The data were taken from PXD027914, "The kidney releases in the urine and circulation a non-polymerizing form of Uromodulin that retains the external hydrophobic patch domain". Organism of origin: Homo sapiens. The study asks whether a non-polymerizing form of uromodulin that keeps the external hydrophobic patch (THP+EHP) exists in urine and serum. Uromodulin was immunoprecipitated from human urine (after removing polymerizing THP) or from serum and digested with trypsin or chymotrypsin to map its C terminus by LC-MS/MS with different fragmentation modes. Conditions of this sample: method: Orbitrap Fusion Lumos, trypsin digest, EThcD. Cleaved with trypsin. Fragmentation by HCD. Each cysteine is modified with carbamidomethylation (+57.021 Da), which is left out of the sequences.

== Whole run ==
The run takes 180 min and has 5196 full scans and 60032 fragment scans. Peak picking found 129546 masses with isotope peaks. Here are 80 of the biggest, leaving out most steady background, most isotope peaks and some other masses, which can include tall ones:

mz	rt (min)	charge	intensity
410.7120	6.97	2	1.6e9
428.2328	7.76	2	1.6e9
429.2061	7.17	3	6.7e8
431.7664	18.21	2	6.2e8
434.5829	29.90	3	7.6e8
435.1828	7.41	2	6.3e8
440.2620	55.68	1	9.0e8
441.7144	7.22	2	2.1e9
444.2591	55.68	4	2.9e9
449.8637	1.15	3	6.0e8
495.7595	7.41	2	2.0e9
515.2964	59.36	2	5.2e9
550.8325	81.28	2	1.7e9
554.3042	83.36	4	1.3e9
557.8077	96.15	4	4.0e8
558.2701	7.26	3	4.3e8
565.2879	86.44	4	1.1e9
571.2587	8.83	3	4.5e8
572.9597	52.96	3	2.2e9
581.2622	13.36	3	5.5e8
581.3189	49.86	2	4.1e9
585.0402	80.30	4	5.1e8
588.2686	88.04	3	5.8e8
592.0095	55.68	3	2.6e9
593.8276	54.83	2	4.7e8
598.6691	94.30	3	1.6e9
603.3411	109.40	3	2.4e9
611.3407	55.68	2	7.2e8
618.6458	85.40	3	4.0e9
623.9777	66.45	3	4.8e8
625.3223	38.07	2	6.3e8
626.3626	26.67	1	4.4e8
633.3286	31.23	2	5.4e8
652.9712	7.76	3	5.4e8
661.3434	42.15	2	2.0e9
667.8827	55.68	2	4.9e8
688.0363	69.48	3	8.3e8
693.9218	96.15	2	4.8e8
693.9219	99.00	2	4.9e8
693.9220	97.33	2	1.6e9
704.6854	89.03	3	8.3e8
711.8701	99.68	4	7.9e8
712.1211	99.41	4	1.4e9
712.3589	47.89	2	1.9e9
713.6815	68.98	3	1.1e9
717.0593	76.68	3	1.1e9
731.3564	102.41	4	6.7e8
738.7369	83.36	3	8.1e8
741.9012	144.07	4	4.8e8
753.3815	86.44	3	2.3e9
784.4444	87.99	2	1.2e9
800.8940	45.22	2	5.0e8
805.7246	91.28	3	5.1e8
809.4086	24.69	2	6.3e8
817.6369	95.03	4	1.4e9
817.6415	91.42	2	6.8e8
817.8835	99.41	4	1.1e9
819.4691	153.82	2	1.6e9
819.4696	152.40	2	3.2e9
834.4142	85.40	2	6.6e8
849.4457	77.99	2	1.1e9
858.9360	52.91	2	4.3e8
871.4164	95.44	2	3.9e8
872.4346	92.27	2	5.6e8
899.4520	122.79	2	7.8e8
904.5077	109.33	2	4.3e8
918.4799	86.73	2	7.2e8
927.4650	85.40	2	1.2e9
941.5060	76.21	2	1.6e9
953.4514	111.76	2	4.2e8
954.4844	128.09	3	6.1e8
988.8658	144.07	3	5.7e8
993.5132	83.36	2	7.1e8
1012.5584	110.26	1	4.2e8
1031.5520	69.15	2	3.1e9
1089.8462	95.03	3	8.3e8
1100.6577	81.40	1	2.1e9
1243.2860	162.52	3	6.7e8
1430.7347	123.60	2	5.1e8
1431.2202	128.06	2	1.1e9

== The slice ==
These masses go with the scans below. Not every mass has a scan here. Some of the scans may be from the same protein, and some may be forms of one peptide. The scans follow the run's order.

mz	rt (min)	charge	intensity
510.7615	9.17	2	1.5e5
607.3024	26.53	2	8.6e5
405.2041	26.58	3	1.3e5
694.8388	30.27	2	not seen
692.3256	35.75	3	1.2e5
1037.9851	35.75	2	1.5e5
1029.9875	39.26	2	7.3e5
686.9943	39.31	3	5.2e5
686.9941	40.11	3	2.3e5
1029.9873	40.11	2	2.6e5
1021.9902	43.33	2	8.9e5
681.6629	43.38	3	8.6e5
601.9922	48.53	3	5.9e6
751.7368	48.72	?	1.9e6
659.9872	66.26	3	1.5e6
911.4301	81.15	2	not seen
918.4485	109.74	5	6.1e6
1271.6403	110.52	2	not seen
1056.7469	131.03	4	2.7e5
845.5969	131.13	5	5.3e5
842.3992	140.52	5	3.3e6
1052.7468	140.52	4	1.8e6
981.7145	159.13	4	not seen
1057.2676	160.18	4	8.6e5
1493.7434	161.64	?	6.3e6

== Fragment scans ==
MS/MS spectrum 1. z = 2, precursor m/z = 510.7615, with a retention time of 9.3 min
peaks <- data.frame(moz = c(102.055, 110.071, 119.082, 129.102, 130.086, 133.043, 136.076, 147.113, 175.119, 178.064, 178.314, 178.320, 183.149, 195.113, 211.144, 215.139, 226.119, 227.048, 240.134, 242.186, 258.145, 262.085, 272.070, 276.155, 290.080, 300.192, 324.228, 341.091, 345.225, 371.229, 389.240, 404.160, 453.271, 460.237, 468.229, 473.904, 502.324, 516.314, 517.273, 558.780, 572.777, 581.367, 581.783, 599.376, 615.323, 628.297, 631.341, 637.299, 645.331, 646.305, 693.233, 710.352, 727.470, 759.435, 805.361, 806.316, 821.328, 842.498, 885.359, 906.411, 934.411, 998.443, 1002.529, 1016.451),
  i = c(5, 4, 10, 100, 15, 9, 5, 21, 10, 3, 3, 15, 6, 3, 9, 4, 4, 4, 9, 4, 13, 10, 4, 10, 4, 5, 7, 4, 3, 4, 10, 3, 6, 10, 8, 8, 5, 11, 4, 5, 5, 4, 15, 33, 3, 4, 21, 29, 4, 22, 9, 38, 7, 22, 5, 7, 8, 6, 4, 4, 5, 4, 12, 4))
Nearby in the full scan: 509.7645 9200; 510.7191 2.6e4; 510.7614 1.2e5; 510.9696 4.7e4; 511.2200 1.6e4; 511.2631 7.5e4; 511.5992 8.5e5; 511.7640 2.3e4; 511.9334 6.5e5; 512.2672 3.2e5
Annotated peaks: y6 (759.435), y5 (631.341), y4 (516.314), b2 (262.085), y1 (175.119), y7 2+ (460.237), immonium C(cam) (133.043)
Assignment: TCKDLLDR - strong, 90%
Source protein: Ficolin-2 (FCN2, Q15485)
Likely co-fragmented peptide: LKECCDKPLLEK/3 at m/z 511.60, with y1 (147.113), b2 (242.186), y2 (276.155), b3 (371.229), y3 (389.240), y4 (502.324), y5 (599.376), y6 (727.470), b6 (806.316), y7 (842.498), b7 (934.411), y8 (1002.529)

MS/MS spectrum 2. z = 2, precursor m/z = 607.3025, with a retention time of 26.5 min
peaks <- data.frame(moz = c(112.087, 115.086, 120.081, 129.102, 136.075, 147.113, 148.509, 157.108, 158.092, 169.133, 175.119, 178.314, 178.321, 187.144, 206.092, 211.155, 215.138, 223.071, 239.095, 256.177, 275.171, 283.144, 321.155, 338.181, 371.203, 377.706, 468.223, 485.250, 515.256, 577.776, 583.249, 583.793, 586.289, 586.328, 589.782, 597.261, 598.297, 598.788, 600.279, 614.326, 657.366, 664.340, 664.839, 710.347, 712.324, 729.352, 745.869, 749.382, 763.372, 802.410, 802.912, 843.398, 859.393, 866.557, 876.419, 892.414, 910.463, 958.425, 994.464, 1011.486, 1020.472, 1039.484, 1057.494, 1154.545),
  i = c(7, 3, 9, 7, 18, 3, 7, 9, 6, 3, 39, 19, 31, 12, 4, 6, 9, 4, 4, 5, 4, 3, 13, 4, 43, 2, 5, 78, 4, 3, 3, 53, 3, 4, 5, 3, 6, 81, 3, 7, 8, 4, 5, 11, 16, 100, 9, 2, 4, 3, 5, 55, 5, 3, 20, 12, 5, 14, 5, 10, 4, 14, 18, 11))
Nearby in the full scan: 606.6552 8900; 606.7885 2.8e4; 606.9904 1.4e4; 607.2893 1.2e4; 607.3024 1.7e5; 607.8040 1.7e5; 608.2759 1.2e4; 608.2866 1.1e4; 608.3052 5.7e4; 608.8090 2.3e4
Annotated peaks: b7 (729.352), precursor-NH3 2+ (598.788), y3 (485.250), y7 (843.398), b3 (371.203), y1 (175.119), b8 (876.419), immonium Y (136.075), y9 (1057.494), b7-NH3 (712.324), b9 (1039.484), y8 (958.425), y2-NH3 (321.155), a9 (1011.486), immonium F (120.081), y1-H2O (157.108), b6 (614.326), immonium R-NH3 (112.087), precursor-H2O 2+ (598.297), y1-NH3 (158.092), y3-NH3 (468.223), b8-NH3 (859.393), b2 (256.177), y2 (338.181), a6 (586.328), b5 (515.256), y4 (600.279), y4-NH3 (583.249)
Assignment: RVDGSVDFYR - very strong, 99%
Source protein: Ficolin-2 (FCN2, Q15485)

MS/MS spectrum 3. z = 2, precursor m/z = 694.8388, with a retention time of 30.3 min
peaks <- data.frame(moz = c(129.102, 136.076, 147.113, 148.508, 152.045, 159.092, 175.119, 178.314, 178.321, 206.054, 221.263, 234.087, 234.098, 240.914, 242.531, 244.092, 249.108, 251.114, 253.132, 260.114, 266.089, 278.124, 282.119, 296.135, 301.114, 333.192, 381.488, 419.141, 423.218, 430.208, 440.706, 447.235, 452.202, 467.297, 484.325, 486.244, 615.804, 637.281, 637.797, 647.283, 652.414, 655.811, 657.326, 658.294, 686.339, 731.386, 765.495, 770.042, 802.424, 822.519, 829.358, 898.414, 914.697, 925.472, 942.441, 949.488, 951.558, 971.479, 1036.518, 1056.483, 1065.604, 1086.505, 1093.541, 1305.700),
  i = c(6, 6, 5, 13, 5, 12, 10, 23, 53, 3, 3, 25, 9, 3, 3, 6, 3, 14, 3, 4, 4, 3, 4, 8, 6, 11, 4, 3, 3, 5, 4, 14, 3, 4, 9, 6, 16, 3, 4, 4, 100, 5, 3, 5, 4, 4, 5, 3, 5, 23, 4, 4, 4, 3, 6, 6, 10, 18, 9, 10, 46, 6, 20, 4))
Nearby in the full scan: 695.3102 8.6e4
Annotated peaks: y10 (1093.541), y11 2+ (615.804), y3 (447.235), immonium W (159.092), y2 (333.192), b11 (1056.483), y9 (1036.518), b3 (296.135), y1-H2O (129.102), y8 (949.488), b10 (942.441), y1 (147.113), b7 (658.294), y7 (802.424), y3-NH3 (430.208), y6 (731.386), internal HGS (282.119), b9 (829.358), y12-H2O 2+ (657.326), b3-H2O (278.124)
Assignment: GTHGSFANGINWK - very strong, 99%
Source protein: Ficolin-2 (FCN2, Q15485)

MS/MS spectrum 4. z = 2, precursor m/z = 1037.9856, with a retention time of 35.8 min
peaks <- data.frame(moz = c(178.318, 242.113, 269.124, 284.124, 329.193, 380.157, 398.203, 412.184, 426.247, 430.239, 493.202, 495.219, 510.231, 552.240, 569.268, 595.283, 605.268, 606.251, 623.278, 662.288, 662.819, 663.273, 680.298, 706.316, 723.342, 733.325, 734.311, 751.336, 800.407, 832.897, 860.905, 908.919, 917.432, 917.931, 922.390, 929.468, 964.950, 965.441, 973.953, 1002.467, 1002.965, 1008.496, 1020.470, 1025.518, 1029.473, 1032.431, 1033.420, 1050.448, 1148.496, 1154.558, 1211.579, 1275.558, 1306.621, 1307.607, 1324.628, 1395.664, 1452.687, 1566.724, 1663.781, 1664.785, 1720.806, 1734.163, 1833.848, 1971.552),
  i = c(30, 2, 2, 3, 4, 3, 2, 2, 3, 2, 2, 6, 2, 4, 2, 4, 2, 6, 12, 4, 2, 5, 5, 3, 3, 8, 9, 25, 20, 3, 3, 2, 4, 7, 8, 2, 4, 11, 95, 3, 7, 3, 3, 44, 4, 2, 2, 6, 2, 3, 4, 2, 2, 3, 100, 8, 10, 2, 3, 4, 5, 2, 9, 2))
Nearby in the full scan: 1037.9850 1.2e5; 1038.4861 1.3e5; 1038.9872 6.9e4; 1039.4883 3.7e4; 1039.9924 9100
Annotated peaks: y12 (1324.628), y19 2+ (973.953), y9 (1025.518), b9 (751.336), y7 (800.407), b7 (623.278), y19-NH3 2+ (965.441), y14 (1452.687), b9-NH3 (734.311), y18 (1833.848), y13 (1395.664), b9-H2O (733.325), y20 2+ iso1 (1002.965), y18 2+ iso1 (917.931), b12 (1050.448), internal P[Oxidation]P[Oxidation]GPN (495.219), b7-NH3 (606.251), b8-NH3 (663.273), y17 (1720.806), b8 (680.298), y16 iso1 (1664.785), y11 (1211.579), a7 (595.283), y3 (329.193), precursor-NH3 2+ (1029.473), y19-H2O 2+ (964.950), b8-H2O (662.288), y18 2+ (917.432), internal P[Oxidation]P[Oxidation]GPNG (552.240), y16 (1663.781), y10 (1154.558), y20 2+ (1002.467), y17 2+ (860.905), internal GP[Oxidation]P[Oxidation] (284.124), a9 (723.342), y12-NH3 (1307.607), y9-NH3 (1008.496), b12-NH3 (1033.420), b14 (1275.558), b3 (242.113), y15 (1566.724), y12-H2O (1306.621), internal GPN (269.124), y4 (430.239), y10-NH3 2+ (569.268), y12 2+ (662.819), internal P[Oxidation]GPNGA (510.231), b7-H2O (605.268), y18-NH3 2+ (908.919), b5 (412.184), b12-H2O (1032.431)
Assignment: AGP[Oxidation]P[Oxidation]GPNGAP[Oxidation]GEPQPCLTGPR - strong, 90%
Source protein: Ficolin-2 (FCN2, Q15485)

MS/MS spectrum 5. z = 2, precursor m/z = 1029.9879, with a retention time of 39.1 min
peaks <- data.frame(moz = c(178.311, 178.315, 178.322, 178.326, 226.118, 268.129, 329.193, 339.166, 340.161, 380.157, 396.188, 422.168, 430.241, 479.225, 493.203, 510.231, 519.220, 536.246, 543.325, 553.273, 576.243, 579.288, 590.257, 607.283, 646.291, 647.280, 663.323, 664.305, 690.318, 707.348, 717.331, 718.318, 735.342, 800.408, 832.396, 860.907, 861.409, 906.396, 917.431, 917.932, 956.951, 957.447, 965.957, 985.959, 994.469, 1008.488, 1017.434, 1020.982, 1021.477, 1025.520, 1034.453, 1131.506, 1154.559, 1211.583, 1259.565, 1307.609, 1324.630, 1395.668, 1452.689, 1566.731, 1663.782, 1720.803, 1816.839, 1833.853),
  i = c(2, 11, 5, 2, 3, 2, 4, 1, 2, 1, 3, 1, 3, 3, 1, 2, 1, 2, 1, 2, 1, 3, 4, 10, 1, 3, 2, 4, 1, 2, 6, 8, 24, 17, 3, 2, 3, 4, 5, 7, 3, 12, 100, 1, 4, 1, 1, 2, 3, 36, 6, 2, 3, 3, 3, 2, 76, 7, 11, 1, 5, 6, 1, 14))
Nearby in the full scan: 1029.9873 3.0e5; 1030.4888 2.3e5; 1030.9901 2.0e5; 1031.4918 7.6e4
Relative to scan 4, the neutral mass is about 16.00 Da lighter. Shared peaks include that scan's y13, y14, y15, y16, y17, y17 2+, y18 and y18 2+. Shifted by that mass: that scan's b3 to 226.118, b5 to 396.188, b7 to 607.283, b8 to 664.305, b9 to 735.342.
Annotated peaks: y19 2+ (965.957), y12 (1324.630), y9 (1025.520), b9 (735.342), y7 (800.408), y18 (1833.853), y19-NH3 2+ (957.447), y14 (1452.689), b7 (607.283), b9-NH3 (718.318), y18 2+ iso1 (917.932), y13 (1395.668), b12 (1034.453), b9-H2O (717.331), y17 (1720.803), y18 2+ (917.431), y16 (1663.782), b7-NH3 (590.257), b8 (664.305), y20 2+ (994.469), y3 (329.193), y11 (1211.583), b3 (226.118), b5 (396.188), precursor-NH3 2+ (1021.477), y16 2+ (832.396), b8-NH3 (647.280), y4 (430.241), internal PP[Oxidation]GPN (479.225), y19-H2O 2+ (956.951), b14 (1259.565), a7 (579.288), y10 (1154.559), y17 2+ iso1 (861.409), b13 (1131.506), internal GPP[Oxidation] (268.129), internal PP[Oxidation]GPNG (536.246), y12-NH3 (1307.609), precursor-H2O 2+ (1020.982), internal P[Oxidation]GPNGA (510.231), internal PNGA (340.161), y17 2+ (860.907), a9 (707.348), y5 (543.325), y18-NH3 (1816.839), b4 (339.166), b12-NH3 (1017.434), y15 (1566.731), y9-NH3 (1008.488), y20-NH3 2+ (985.959), b8-H2O (646.291)
Assignment: AGPP[Oxidation]GPNGAP[Oxidation]GEPQPCLTGPR - strong, 90%
Source protein: Ficolin-2 (FCN2, Q15485)

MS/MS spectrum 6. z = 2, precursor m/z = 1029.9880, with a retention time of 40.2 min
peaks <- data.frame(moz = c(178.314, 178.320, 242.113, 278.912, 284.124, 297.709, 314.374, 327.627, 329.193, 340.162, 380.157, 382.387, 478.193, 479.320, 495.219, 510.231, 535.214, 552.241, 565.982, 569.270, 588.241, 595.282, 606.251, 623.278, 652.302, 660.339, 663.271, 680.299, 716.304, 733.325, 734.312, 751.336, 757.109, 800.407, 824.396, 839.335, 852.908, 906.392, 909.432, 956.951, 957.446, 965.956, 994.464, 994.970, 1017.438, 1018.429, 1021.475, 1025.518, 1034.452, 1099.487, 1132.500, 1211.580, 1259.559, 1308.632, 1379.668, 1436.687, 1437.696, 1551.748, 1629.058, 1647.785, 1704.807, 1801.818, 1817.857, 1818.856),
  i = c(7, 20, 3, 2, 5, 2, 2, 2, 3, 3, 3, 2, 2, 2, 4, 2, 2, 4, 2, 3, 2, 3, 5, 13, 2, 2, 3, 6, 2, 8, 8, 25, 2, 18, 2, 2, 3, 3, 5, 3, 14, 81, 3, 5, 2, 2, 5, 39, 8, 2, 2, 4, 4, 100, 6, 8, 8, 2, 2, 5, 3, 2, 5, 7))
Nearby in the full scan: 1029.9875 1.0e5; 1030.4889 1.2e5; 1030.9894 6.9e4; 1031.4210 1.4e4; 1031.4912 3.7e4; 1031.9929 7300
Same precursor as scan 5. A modification may sit on another residue here, which would move the fragments between the two sites. Shared peaks include that scan's b12, b14, y3, y7, y9, y11, y19 2+ and y20 2+.
Annotated peaks: y12 (1308.632), y19 2+ (965.956), y9 (1025.518), b9 (751.336), y7 (800.407), y19-NH3 2+ (957.446), b7 (623.278), b9-NH3 (734.312), b9-H2O (733.325), y14 iso1 (1437.696), b12 (1034.452), y14 (1436.687), y18 iso1 (1818.856), b8 (680.299), y13 (1379.668), y18 2+ (909.432), y18 (1817.857), y20 2+ iso1 (994.970), b7-NH3 (606.251), internal GP[Oxidation]P[Oxidation] (284.124), precursor-NH3 2+ (1021.475), y16 (1647.785), internal P[Oxidation]P[Oxidation]GPN (495.219), b14 (1259.559), y11 (1211.580), internal P[Oxidation]P[Oxidation]GPNG (552.241), a7 (595.282), y17 (1704.807), y17 2+ (852.908), y10-NH3 2+ (569.270), y19-H2O 2+ (956.951), y3 (329.193), b8-NH3 (663.271), internal PNGA (340.162), y20 2+ (994.464), b3 (242.113), internal P[Oxidation]GPNGA (510.231), y16 2+ (824.396), a8 (652.302)
Assignment: AGP[Oxidation]P[Oxidation]GPNGAPGEPQPCLTGPR - strong, 90%
Source protein: Ficolin-2 (FCN2, Q15485)

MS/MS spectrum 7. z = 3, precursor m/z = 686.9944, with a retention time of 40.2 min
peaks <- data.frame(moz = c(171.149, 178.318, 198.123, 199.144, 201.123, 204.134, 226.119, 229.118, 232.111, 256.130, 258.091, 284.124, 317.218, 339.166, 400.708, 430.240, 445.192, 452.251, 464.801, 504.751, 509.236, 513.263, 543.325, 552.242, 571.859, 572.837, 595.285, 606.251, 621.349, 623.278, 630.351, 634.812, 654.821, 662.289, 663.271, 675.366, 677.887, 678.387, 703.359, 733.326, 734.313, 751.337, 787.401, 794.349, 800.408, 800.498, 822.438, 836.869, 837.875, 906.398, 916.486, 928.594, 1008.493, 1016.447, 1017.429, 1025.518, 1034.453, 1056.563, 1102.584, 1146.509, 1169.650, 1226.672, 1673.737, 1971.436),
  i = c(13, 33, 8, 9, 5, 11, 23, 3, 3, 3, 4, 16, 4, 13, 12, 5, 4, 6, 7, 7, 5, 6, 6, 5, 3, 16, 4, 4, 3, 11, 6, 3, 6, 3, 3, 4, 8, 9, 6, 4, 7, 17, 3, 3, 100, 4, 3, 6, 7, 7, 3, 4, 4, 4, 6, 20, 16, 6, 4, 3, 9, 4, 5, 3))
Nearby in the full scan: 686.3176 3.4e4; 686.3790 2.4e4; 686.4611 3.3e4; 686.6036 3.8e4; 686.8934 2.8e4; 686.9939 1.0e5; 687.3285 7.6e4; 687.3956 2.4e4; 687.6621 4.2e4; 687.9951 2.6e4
The same neutral mass as scan 6, at another charge and at about the same time. A modification may sit on another residue here, which would move the fragments between the two sites. Shared peaks include scan 6's b7, b9, b12, y7 and y9.
Annotated peaks: y7 (800.408), b3 (226.119), y9 (1025.518), b9 (751.337), b12 (1034.453), internal P[Oxidation]GP[Oxidation] (284.124), b4 (339.166), y7 2+ (400.708), b7 (623.278), a3 (198.123), y9-NH3 2+ (504.751), b9-NH3 (734.313), y9 2+ (513.263), y12 2+ (654.821), y6 (703.359), b12-NH3 (1017.429), y5 (543.325), y4 (430.240), b6 (509.236), internal PP[Oxidation]GP[Oxidation]NG (552.242), b12-H2O (1016.447), y9-NH3 (1008.493), b9-H2O (733.326), internal PC (258.091), a7 (595.285), b7-NH3 (606.251), b8-H2O (662.289), b8-NH3 (663.271), internal TGP (256.130)
Assignment: AGPP[Oxidation]GP[Oxidation]NGAPGEPQPCLTGPR - moderate, 70%; alternatively anything else - very weak, 30%
Source protein: Ficolin-2 (FCN2, Q15485), if the peptide is right

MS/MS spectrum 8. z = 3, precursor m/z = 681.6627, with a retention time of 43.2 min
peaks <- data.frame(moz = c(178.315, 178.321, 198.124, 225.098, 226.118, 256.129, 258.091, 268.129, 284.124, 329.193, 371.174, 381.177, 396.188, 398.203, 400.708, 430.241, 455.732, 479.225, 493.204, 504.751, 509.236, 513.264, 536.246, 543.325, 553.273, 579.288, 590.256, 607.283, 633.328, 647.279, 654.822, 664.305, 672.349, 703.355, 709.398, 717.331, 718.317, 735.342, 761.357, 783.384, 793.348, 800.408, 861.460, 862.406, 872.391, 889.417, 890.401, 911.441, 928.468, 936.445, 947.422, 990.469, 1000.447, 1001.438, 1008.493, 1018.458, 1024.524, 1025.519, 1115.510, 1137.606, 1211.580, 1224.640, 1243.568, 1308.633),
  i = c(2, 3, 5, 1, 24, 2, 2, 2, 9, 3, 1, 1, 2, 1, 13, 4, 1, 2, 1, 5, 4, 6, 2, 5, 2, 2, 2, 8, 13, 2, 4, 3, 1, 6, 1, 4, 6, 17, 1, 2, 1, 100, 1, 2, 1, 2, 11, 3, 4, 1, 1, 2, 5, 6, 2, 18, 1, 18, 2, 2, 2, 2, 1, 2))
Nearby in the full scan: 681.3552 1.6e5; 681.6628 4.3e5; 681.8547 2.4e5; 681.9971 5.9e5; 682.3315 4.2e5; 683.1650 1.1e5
Compared with scan 5, the neutral mass is about 15.99 Da lighter. Shared peaks include that scan's b8, b9, y3, y4, y5, y7, y9 and y11. Shifted by that mass: that scan's b12 to 1018.458, b13 to 1115.510, b14 to 1243.568, y12 to 1308.633.
Annotated peaks: y7 (800.408), b3 (226.118), y9 (1025.519), b12 (1018.458), b9 (735.342), y7 2+ (400.708), internal PGE (284.124), b7 (607.283), y6 (703.355), y9 2+ (513.264), b12-NH3 (1001.438), b9-NH3 (718.317), a3 (198.124), b12-H2O (1000.447), y9-NH3 2+ (504.751), y5 (543.325), internal PGEPQ (509.236), y12 2+ (654.822), y8 (928.468), b9-H2O (717.331), y4 (430.241), y8-NH3 (911.441), b8 (664.305), y3 (329.193), y12 (1308.633), a12 (990.469), internal PP[Oxidation]GPNG (536.246), a7 (579.288), internal PC (258.091), internal PP[Oxidation]GPN (479.225), b7-NH3 (590.256), b11 (889.417), b8-NH3 (647.279), b5 (396.188), y7-NH3 (783.384), y9-NH3 (1008.493), b13 (1115.510), y11 (1211.580), internal TGP (256.129), internal GPP[Oxidation] (268.129), b14 (1243.568), y8-H2O 2+ (455.732), internal PGEP (381.177), b11-NH3 (872.391), internal PCL (371.174)
Assignment: AGPP[Oxidation]GPNGAPGEPQPCLTGPR - moderate, 75%; alternatively anything else - very weak, 25%
Source protein: Ficolin-2 (FCN2, Q15485), if the peptide is right

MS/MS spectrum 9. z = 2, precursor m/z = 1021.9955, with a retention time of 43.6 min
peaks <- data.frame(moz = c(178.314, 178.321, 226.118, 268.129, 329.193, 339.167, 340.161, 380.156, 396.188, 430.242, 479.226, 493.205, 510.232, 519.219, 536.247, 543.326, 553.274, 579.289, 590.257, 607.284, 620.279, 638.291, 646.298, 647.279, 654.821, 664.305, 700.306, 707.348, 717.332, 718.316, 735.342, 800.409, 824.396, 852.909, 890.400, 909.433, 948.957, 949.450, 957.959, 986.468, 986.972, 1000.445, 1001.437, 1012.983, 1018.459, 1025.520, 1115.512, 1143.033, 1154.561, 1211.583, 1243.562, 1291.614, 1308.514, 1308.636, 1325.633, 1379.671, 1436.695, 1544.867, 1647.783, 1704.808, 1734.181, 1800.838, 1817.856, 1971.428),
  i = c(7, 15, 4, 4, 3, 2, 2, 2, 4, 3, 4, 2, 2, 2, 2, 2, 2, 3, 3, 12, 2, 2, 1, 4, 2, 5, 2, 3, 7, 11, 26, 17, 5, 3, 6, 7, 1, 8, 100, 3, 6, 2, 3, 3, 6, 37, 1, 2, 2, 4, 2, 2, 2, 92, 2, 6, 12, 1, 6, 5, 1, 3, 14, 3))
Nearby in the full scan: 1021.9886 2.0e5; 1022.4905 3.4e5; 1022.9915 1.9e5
Relative to scan 5, this peptide measures about 15.98 Da lighter. The peaks in common include scan 5's b9, y3, y4, y5, y7, y9, y10 and y11. Shifted by that mass: that scan's b12 to 1018.459, b13 to 1115.512, b14 to 1243.562, y12 to 1308.636, y13 to 1379.671.
Annotated peaks: y19 2+ (957.959), y12 (1308.636), y9 (1025.520), b9 (735.342), y7 (800.409), y18 (1817.856), y14 (1436.695), b7 (607.284), b9-NH3 (718.316), y19-NH3 2+ (949.450), y18 2+ (909.433), b9-H2O (717.332), y16 (1647.783), y20 2+ iso1 (986.972), b12 (1018.459), y13 (1379.671), y17 (1704.808), b8 (664.305), y16 2+ (824.396), b3 (226.118), b8-NH3 (647.279), b5 (396.188), internal PP[Oxidation]GPN (479.226), internal GPP[Oxidation] (268.129), y11 (1211.583), y4 (430.242), y20 2+ (986.468), b12-NH3 (1001.437), y3 (329.193), precursor-H2O 2+ (1012.983), a7 (579.289), y18-NH3 (1800.838), a9 (707.348), y17 2+ (852.909), b7-NH3 (590.257), y5 (543.326), b14 (1243.562), internal P[Oxidation]GPNGA (510.232), y10 (1154.561), internal PNGA (340.161), internal PP[Oxidation]GPNG (536.247), y12-NH3 (1291.614), y12 2+ (654.821), b4 (339.167), b12-H2O (1000.445), b13 (1115.512), y19-H2O 2+ (948.957), b8-H2O (646.298)
Assignment: AGPP[Oxidation]GPNGAPGEPQPCLTGPR - strong, 90%
Source protein: Ficolin-2 (FCN2, Q15485)

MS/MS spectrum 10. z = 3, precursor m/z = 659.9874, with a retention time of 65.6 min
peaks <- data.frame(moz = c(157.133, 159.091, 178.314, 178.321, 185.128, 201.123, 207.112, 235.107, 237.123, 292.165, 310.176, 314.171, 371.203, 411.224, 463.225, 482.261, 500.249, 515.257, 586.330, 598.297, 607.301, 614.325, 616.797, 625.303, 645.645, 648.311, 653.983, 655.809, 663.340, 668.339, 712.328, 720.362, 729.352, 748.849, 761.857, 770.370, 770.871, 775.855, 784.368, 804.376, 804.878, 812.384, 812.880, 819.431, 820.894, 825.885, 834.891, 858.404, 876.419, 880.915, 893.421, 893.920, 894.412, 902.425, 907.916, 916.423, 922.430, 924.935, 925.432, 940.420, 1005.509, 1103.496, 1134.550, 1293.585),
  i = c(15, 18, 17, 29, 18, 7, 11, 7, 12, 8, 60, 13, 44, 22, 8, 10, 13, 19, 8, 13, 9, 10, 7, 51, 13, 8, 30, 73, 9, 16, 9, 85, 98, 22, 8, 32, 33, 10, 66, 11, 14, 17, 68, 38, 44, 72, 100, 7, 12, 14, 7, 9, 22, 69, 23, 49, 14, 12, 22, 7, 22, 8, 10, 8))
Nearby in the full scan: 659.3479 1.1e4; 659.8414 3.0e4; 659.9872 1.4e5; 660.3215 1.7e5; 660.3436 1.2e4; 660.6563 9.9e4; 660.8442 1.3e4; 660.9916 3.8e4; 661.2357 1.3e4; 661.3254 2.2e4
Compared with scan 2, the neutral mass is about 764.35 Da heavier. The peaks in common include scan 2's b3, b5, b6, b7 and b8.
Annotated peaks: b14 2+ (834.891), b7 (729.352), b11 2+ (655.809), b14-H2O 2+ (825.885), y15-H2O 2+ (902.425), b13 2+ (784.368), y2 (310.176), y9 2+ (625.303), b15 2+ (916.423), b3 (371.203), precursor-H2O 3+ (653.983), b15-NH3 2+ (907.916), b12 2+ (748.849), y3 (411.224), b5 (515.257), immonium W (159.091), y5 (668.339), y13 2+ iso1 (804.878), b10 2+ (598.297), b8 (876.419), y13 2+ (804.376), y4 (482.261), b6 (614.325), b7-NH3 (712.328), y2-H2O (292.165), a6 (586.330), b11-NH3 (1293.585), b8-H2O (858.404)
Assignment: RVDGSVDFYRDWATYK - very strong, 99%
Source protein: Ficolin-2 (FCN2, Q15485)

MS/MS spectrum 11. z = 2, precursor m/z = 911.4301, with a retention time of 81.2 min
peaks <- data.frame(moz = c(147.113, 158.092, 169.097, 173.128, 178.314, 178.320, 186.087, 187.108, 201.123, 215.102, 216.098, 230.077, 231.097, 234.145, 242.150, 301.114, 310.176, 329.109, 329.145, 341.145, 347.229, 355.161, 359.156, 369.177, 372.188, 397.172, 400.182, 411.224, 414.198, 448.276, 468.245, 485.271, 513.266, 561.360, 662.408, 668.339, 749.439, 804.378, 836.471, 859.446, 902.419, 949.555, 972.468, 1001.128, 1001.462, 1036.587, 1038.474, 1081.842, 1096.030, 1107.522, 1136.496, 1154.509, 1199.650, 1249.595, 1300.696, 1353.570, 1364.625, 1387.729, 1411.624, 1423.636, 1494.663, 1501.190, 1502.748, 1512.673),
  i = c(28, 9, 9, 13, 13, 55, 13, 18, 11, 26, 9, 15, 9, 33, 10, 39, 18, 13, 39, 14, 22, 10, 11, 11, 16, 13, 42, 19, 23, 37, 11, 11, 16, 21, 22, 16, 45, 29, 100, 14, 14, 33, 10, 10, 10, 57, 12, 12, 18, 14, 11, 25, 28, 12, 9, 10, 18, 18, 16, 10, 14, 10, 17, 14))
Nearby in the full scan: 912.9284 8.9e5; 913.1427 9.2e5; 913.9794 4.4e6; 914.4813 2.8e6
Against scan 10, the neutral mass is about 156.09 Da lighter. Recurring here: scan 10's y2, y3, y5 and y13 2+. Moved by the same mass: scan 10's b3 to 215.102 (b2 here), b5 to 359.156 (b4 here).
Annotated peaks: y13 2+ (804.378), y1 (147.113), b2 (215.102), b10 (1154.509), y3 (411.224), y2 (310.176), a2 (187.108), y10 (1364.625), y5 (668.339), b12 (1411.624), b13 (1512.673), b13-H2O (1494.663), b4-H2O (341.145), precursor-H2O 2+ (902.419), y9 (1249.595), b10-H2O (1136.496), b4 (359.156)
Assignment: VDGSVDFYRDWATYK - very strong, 99%
Source protein: Ficolin-2 (FCN2, Q15485)

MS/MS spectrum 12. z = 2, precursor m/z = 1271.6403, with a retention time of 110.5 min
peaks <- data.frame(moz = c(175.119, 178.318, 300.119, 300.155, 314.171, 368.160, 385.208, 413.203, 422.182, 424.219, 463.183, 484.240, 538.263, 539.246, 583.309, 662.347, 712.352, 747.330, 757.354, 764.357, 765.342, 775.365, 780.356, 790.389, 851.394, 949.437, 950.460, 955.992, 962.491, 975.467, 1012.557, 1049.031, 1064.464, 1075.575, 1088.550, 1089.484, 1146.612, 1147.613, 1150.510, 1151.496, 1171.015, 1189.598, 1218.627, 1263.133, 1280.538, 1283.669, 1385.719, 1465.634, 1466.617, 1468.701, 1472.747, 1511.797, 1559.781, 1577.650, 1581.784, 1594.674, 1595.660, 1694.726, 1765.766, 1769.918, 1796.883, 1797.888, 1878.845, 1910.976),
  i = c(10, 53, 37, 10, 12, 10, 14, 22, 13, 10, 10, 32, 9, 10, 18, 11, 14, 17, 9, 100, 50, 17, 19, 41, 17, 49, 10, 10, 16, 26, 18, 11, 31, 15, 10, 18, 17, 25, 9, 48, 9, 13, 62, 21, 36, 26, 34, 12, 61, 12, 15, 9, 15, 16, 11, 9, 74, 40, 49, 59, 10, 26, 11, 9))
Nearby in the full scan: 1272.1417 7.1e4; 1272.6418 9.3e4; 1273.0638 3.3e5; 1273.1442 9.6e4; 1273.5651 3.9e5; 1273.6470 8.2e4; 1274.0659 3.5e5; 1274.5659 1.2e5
Annotated peaks: y12 (1283.669), precursor-NH3 2+ (1263.133), y11 (1146.612), y9 (962.491), y10 (1075.575), y6 (662.347), y17 (1796.883), b3 (300.155), y1 (175.119)
Assignment: LGEFWLGNDNIHALTAQGTSELR - strong, 90%
Source protein: Ficolin-2 (FCN2, Q15485)

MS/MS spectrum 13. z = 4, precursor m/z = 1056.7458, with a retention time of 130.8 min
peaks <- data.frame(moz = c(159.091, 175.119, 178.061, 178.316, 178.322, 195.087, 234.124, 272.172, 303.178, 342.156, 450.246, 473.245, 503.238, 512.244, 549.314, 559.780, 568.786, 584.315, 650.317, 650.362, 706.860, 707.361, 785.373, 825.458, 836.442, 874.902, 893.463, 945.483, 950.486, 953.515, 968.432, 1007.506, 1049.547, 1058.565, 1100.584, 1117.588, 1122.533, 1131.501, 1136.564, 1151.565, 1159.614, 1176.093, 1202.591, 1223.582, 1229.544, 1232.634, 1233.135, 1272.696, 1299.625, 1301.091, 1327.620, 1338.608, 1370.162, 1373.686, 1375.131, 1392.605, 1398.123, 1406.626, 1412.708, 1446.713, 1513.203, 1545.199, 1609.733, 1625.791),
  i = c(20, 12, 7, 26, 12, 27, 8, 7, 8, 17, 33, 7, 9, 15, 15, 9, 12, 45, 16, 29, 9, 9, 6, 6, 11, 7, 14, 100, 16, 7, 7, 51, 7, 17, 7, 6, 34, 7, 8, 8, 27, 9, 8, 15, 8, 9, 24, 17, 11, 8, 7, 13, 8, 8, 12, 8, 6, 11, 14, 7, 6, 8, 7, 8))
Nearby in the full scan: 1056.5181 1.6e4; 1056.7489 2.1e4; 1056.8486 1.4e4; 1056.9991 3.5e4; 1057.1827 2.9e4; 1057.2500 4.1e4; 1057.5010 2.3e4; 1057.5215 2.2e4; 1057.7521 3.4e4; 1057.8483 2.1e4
Annotated peaks: y9 (1007.506), y10 (1122.533), y3 (450.246), y5 (650.362), b2 (195.087), b21 2+ iso1 (1233.135), immonium W (159.091), b3 (342.156), y8 (950.486), b11 2+ (650.317), b9 2+ (512.244), y11 (1223.582), y4 (549.314), y7 (893.463), b12 (1412.708), y12 (1338.608), y1 (175.119), b10 2+ (568.786), y24 2+ (1406.626), y6 (836.442), b11 (1299.625), b9-H2O 2+ (503.238), b12 2+ iso1 (707.361), b20 2+ (1176.093), b10-H2O 2+ (559.780), b21 2+ (1232.634), b12 2+ (706.860), b10 (1136.564), b23 2+ (1370.162), y2 (303.178), b7 (785.373), y24-NH3 2+ (1398.123)
Assignment: GHFLSGWHTIYLPDCRPLTVLCDM[Oxidation]DTDGGGWTVFQR - very strong, 99%
Source protein: Ficolin-2 (FCN2, Q15485)

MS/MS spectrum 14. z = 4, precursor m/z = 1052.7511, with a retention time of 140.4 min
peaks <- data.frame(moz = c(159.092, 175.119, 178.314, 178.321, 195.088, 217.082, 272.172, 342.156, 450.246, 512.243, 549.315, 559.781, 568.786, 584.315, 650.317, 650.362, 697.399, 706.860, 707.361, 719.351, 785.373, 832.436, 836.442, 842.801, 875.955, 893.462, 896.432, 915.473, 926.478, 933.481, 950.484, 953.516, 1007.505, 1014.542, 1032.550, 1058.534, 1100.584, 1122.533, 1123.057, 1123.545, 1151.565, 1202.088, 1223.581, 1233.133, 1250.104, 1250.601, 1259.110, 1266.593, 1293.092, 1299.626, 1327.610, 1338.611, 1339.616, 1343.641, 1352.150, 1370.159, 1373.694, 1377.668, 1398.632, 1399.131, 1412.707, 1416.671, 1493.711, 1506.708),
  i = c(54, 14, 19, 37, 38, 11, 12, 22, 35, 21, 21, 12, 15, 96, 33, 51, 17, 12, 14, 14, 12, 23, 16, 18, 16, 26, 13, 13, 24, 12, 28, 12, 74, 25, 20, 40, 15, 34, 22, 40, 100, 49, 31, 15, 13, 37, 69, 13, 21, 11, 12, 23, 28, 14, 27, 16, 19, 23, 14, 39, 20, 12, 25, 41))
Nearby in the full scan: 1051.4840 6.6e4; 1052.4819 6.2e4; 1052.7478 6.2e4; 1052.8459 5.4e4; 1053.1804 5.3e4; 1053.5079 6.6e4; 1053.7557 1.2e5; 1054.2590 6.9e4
Against scan 13, the neutral mass is about 15.98 Da lighter. The peaks in common include scan 13's y5, y6, y7, y8, y9, y10, y11 and y12. Moved by the same mass, divided by the ion's charge: scan 13's y24 2+ to 1398.632.
Annotated peaks: y9 (1007.505), immonium W (159.092), y5 (650.362), y10 iso1 (1123.545), y24 2+ iso1 (1399.131), b2 (195.088), y3 (450.246), y10 (1122.533), b11 2+ (650.317), y11 (1223.581), y12 iso1 (1339.616), y8 (950.484), y7 (893.462), y12 (1338.611), b3 (342.156), y4 (549.315), b9 2+ (512.243), b12 (1412.707), b23 2+ (1370.159), y6 (836.442), b10 2+ (568.786), b12 2+ iso1 (707.361), y1 (175.119), y24 2+ (1398.632), b12 2+ (706.860), b7 (785.373), b10-H2O 2+ (559.781), b11 (1299.626)
Assignment: GHFLSGWHTIYLPDCRPLTVLCDMDTDGGGWTVFQR - very strong, 99%
Source protein: Ficolin-2 (FCN2, Q15485)

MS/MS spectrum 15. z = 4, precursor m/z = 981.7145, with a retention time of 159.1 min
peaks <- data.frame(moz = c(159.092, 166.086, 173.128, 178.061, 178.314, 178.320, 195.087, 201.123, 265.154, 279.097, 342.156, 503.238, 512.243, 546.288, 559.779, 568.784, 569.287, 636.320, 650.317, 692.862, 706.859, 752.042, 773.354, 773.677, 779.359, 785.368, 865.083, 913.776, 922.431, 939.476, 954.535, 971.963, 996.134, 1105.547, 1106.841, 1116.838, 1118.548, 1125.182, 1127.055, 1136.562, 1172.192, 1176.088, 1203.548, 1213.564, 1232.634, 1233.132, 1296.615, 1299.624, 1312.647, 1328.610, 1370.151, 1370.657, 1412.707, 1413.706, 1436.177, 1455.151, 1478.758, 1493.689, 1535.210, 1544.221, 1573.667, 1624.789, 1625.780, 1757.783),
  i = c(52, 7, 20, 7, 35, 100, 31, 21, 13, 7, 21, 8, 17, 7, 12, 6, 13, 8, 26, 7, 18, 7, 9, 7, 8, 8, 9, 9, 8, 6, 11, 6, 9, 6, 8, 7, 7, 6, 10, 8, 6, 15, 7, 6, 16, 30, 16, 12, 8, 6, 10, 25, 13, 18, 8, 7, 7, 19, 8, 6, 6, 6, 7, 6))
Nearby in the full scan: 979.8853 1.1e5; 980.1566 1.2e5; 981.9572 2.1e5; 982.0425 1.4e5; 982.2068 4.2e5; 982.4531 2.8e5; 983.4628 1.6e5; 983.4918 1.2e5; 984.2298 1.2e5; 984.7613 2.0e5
Compared with scan 14, the neutral mass is about 284.15 Da lighter. The peaks in common include that scan's b7, b9 2+, b10 2+, b11, b11 2+, b12, b12 2+ and b23 2+.
Annotated peaks: immonium W (159.092), b2 (195.087), b21 2+ iso1 (1233.132), b11 2+ (650.317), b23 2+ iso1 (1370.657), b3 (342.156), b12 2+ (706.859), b12 iso1 (1413.706), b9 2+ (512.243), b21 2+ (1232.634), b20 2+ (1176.088), b12 (1412.707), y2 (265.154), b10-H2O 2+ (559.779), b11 (1299.624), b23 2+ (1370.151), b23 3+ (913.776), b26-NH3 2+ (1535.210), b8 (922.431), b9-H2O 2+ (503.238), b10 (1136.562), b22 2+ (1312.647), b7 (785.368), b14 iso1 (1625.780), b10-H2O (1118.548), y1 (166.086), b14 (1624.789), b10 2+ (568.784)
Assignment: GHFLSGWHTIYLPDCRPLTVLCDMDTDGGGWTVF - strong, 90%
Source protein: Ficolin-2 (FCN2, Q15485)

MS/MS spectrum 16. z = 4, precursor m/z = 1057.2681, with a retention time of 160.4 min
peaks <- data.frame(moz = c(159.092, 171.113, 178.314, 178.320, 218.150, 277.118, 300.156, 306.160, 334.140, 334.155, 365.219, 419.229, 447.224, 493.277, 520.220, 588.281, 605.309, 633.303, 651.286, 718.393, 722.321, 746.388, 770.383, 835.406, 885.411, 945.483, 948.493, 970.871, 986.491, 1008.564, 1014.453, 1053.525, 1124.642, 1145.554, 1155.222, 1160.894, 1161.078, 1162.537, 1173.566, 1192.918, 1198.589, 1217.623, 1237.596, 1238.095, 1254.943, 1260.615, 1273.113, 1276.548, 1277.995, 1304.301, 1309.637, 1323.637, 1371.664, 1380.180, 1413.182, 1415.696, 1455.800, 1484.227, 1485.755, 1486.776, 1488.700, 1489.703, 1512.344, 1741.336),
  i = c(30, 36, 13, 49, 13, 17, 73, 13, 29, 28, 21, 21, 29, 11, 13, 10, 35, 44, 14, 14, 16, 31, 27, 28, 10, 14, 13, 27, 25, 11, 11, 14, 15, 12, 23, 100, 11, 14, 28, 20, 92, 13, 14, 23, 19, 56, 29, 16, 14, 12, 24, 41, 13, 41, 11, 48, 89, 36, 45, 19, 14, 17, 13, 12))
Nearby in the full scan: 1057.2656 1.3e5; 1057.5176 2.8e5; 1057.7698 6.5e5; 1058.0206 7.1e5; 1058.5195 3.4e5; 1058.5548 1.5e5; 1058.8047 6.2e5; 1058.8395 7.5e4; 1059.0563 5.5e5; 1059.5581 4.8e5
Annotated peaks: y31 3+ (1160.894), y32 3+ (1198.589), b3 (300.156), y33 3+ (1260.615), y25 2+ (1415.696), b5 (633.303), y23 2+ (1323.637), y24 2+ (1380.180), y26 2+ (1484.227), b2 (171.113), a5 (605.309), b6 (746.388), immonium W (159.092), internal GEF (334.140), y22 2+ (1273.113), b4 (447.224), y20 2+ (1173.566), internal FW (334.155), y6 (770.383), y16 2+ (986.491), y34 3+ (1309.637), y21 2+ iso1 (1238.095), y3 (365.219), a4 (419.229), internal EF (277.118), y12 iso1 (1489.703), y10 (1276.548), a6 (718.393), y21 2+ (1237.596), y12 (1488.700), y36 3+ (1371.664), internal GEFW (520.220), y2 (218.150), internal FW-CO (306.160), y8 (1014.453), y4 (493.277), y7 (885.411)
Assignment: LGEFWLGNDNIHALTAQGTSELRVDLVDFEDNYQFAK - very strong, 99%
Source protein: Ficolin-2 (FCN2, Q15485)

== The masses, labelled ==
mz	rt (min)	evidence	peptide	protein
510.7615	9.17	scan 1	TCKDLLDR	FCN2
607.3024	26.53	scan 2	RVDGSVDFYR	FCN2
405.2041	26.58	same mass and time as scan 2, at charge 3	RVDGSVDFYR	FCN2
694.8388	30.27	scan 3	GTHGSFANGINWK	FCN2
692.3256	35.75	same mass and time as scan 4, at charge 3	AGP[Oxidation]P[Oxidation]GPNGAP[Oxidation]GEPQPCLTGPR	FCN2
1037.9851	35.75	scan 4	AGP[Oxidation]P[Oxidation]GPNGAP[Oxidation]GEPQPCLTGPR	FCN2
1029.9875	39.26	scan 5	AGPP[Oxidation]GPNGAP[Oxidation]GEPQPCLTGPR	FCN2
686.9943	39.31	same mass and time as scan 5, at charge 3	AGPP[Oxidation]GPNGAP[Oxidation]GEPQPCLTGPR	FCN2
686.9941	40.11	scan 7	AGPP[Oxidation]GP[Oxidation]NGAPGEPQPCLTGPR (uncertain)	FCN2, if the peptide is right
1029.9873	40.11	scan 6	AGP[Oxidation]P[Oxidation]GPNGAPGEPQPCLTGPR	FCN2
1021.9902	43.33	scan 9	AGPP[Oxidation]GPNGAPGEPQPCLTGPR	FCN2
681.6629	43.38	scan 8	AGPP[Oxidation]GPNGAPGEPQPCLTGPR (uncertain)	FCN2, if the peptide is right
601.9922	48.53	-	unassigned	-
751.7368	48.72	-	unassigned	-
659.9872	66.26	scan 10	RVDGSVDFYRDWATYK	FCN2
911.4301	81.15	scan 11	VDGSVDFYRDWATYK	FCN2
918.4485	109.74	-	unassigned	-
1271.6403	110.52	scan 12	LGEFWLGNDNIHALTAQGTSELR	FCN2
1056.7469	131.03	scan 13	GHFLSGWHTIYLPDCRPLTVLCDM[Oxidation]DTDGGGWTVFQR	FCN2
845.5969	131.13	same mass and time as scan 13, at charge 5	GHFLSGWHTIYLPDCRPLTVLCDM[Oxidation]DTDGGGWTVFQR	FCN2
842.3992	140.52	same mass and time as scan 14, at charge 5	GHFLSGWHTIYLPDCRPLTVLCDMDTDGGGWTVFQR	FCN2
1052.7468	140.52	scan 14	GHFLSGWHTIYLPDCRPLTVLCDMDTDGGGWTVFQR	FCN2
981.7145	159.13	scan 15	GHFLSGWHTIYLPDCRPLTVLCDMDTDGGGWTVF	FCN2
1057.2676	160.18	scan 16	LGEFWLGNDNIHALTAQGTSELRVDLVDFEDNYQFAK	FCN2
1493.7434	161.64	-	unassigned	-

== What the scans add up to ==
- Scans 1, 2, 3, 4, 5, 6, 9, 10, 11, 12, 13, 14, 15 and 16: 10 peptides of Ficolin-2 (FCN2, Q15485). These scans cover residues 83-163, 170-206 and 282-294 of its 313 residues. Scans 7 and 8 may belong here too.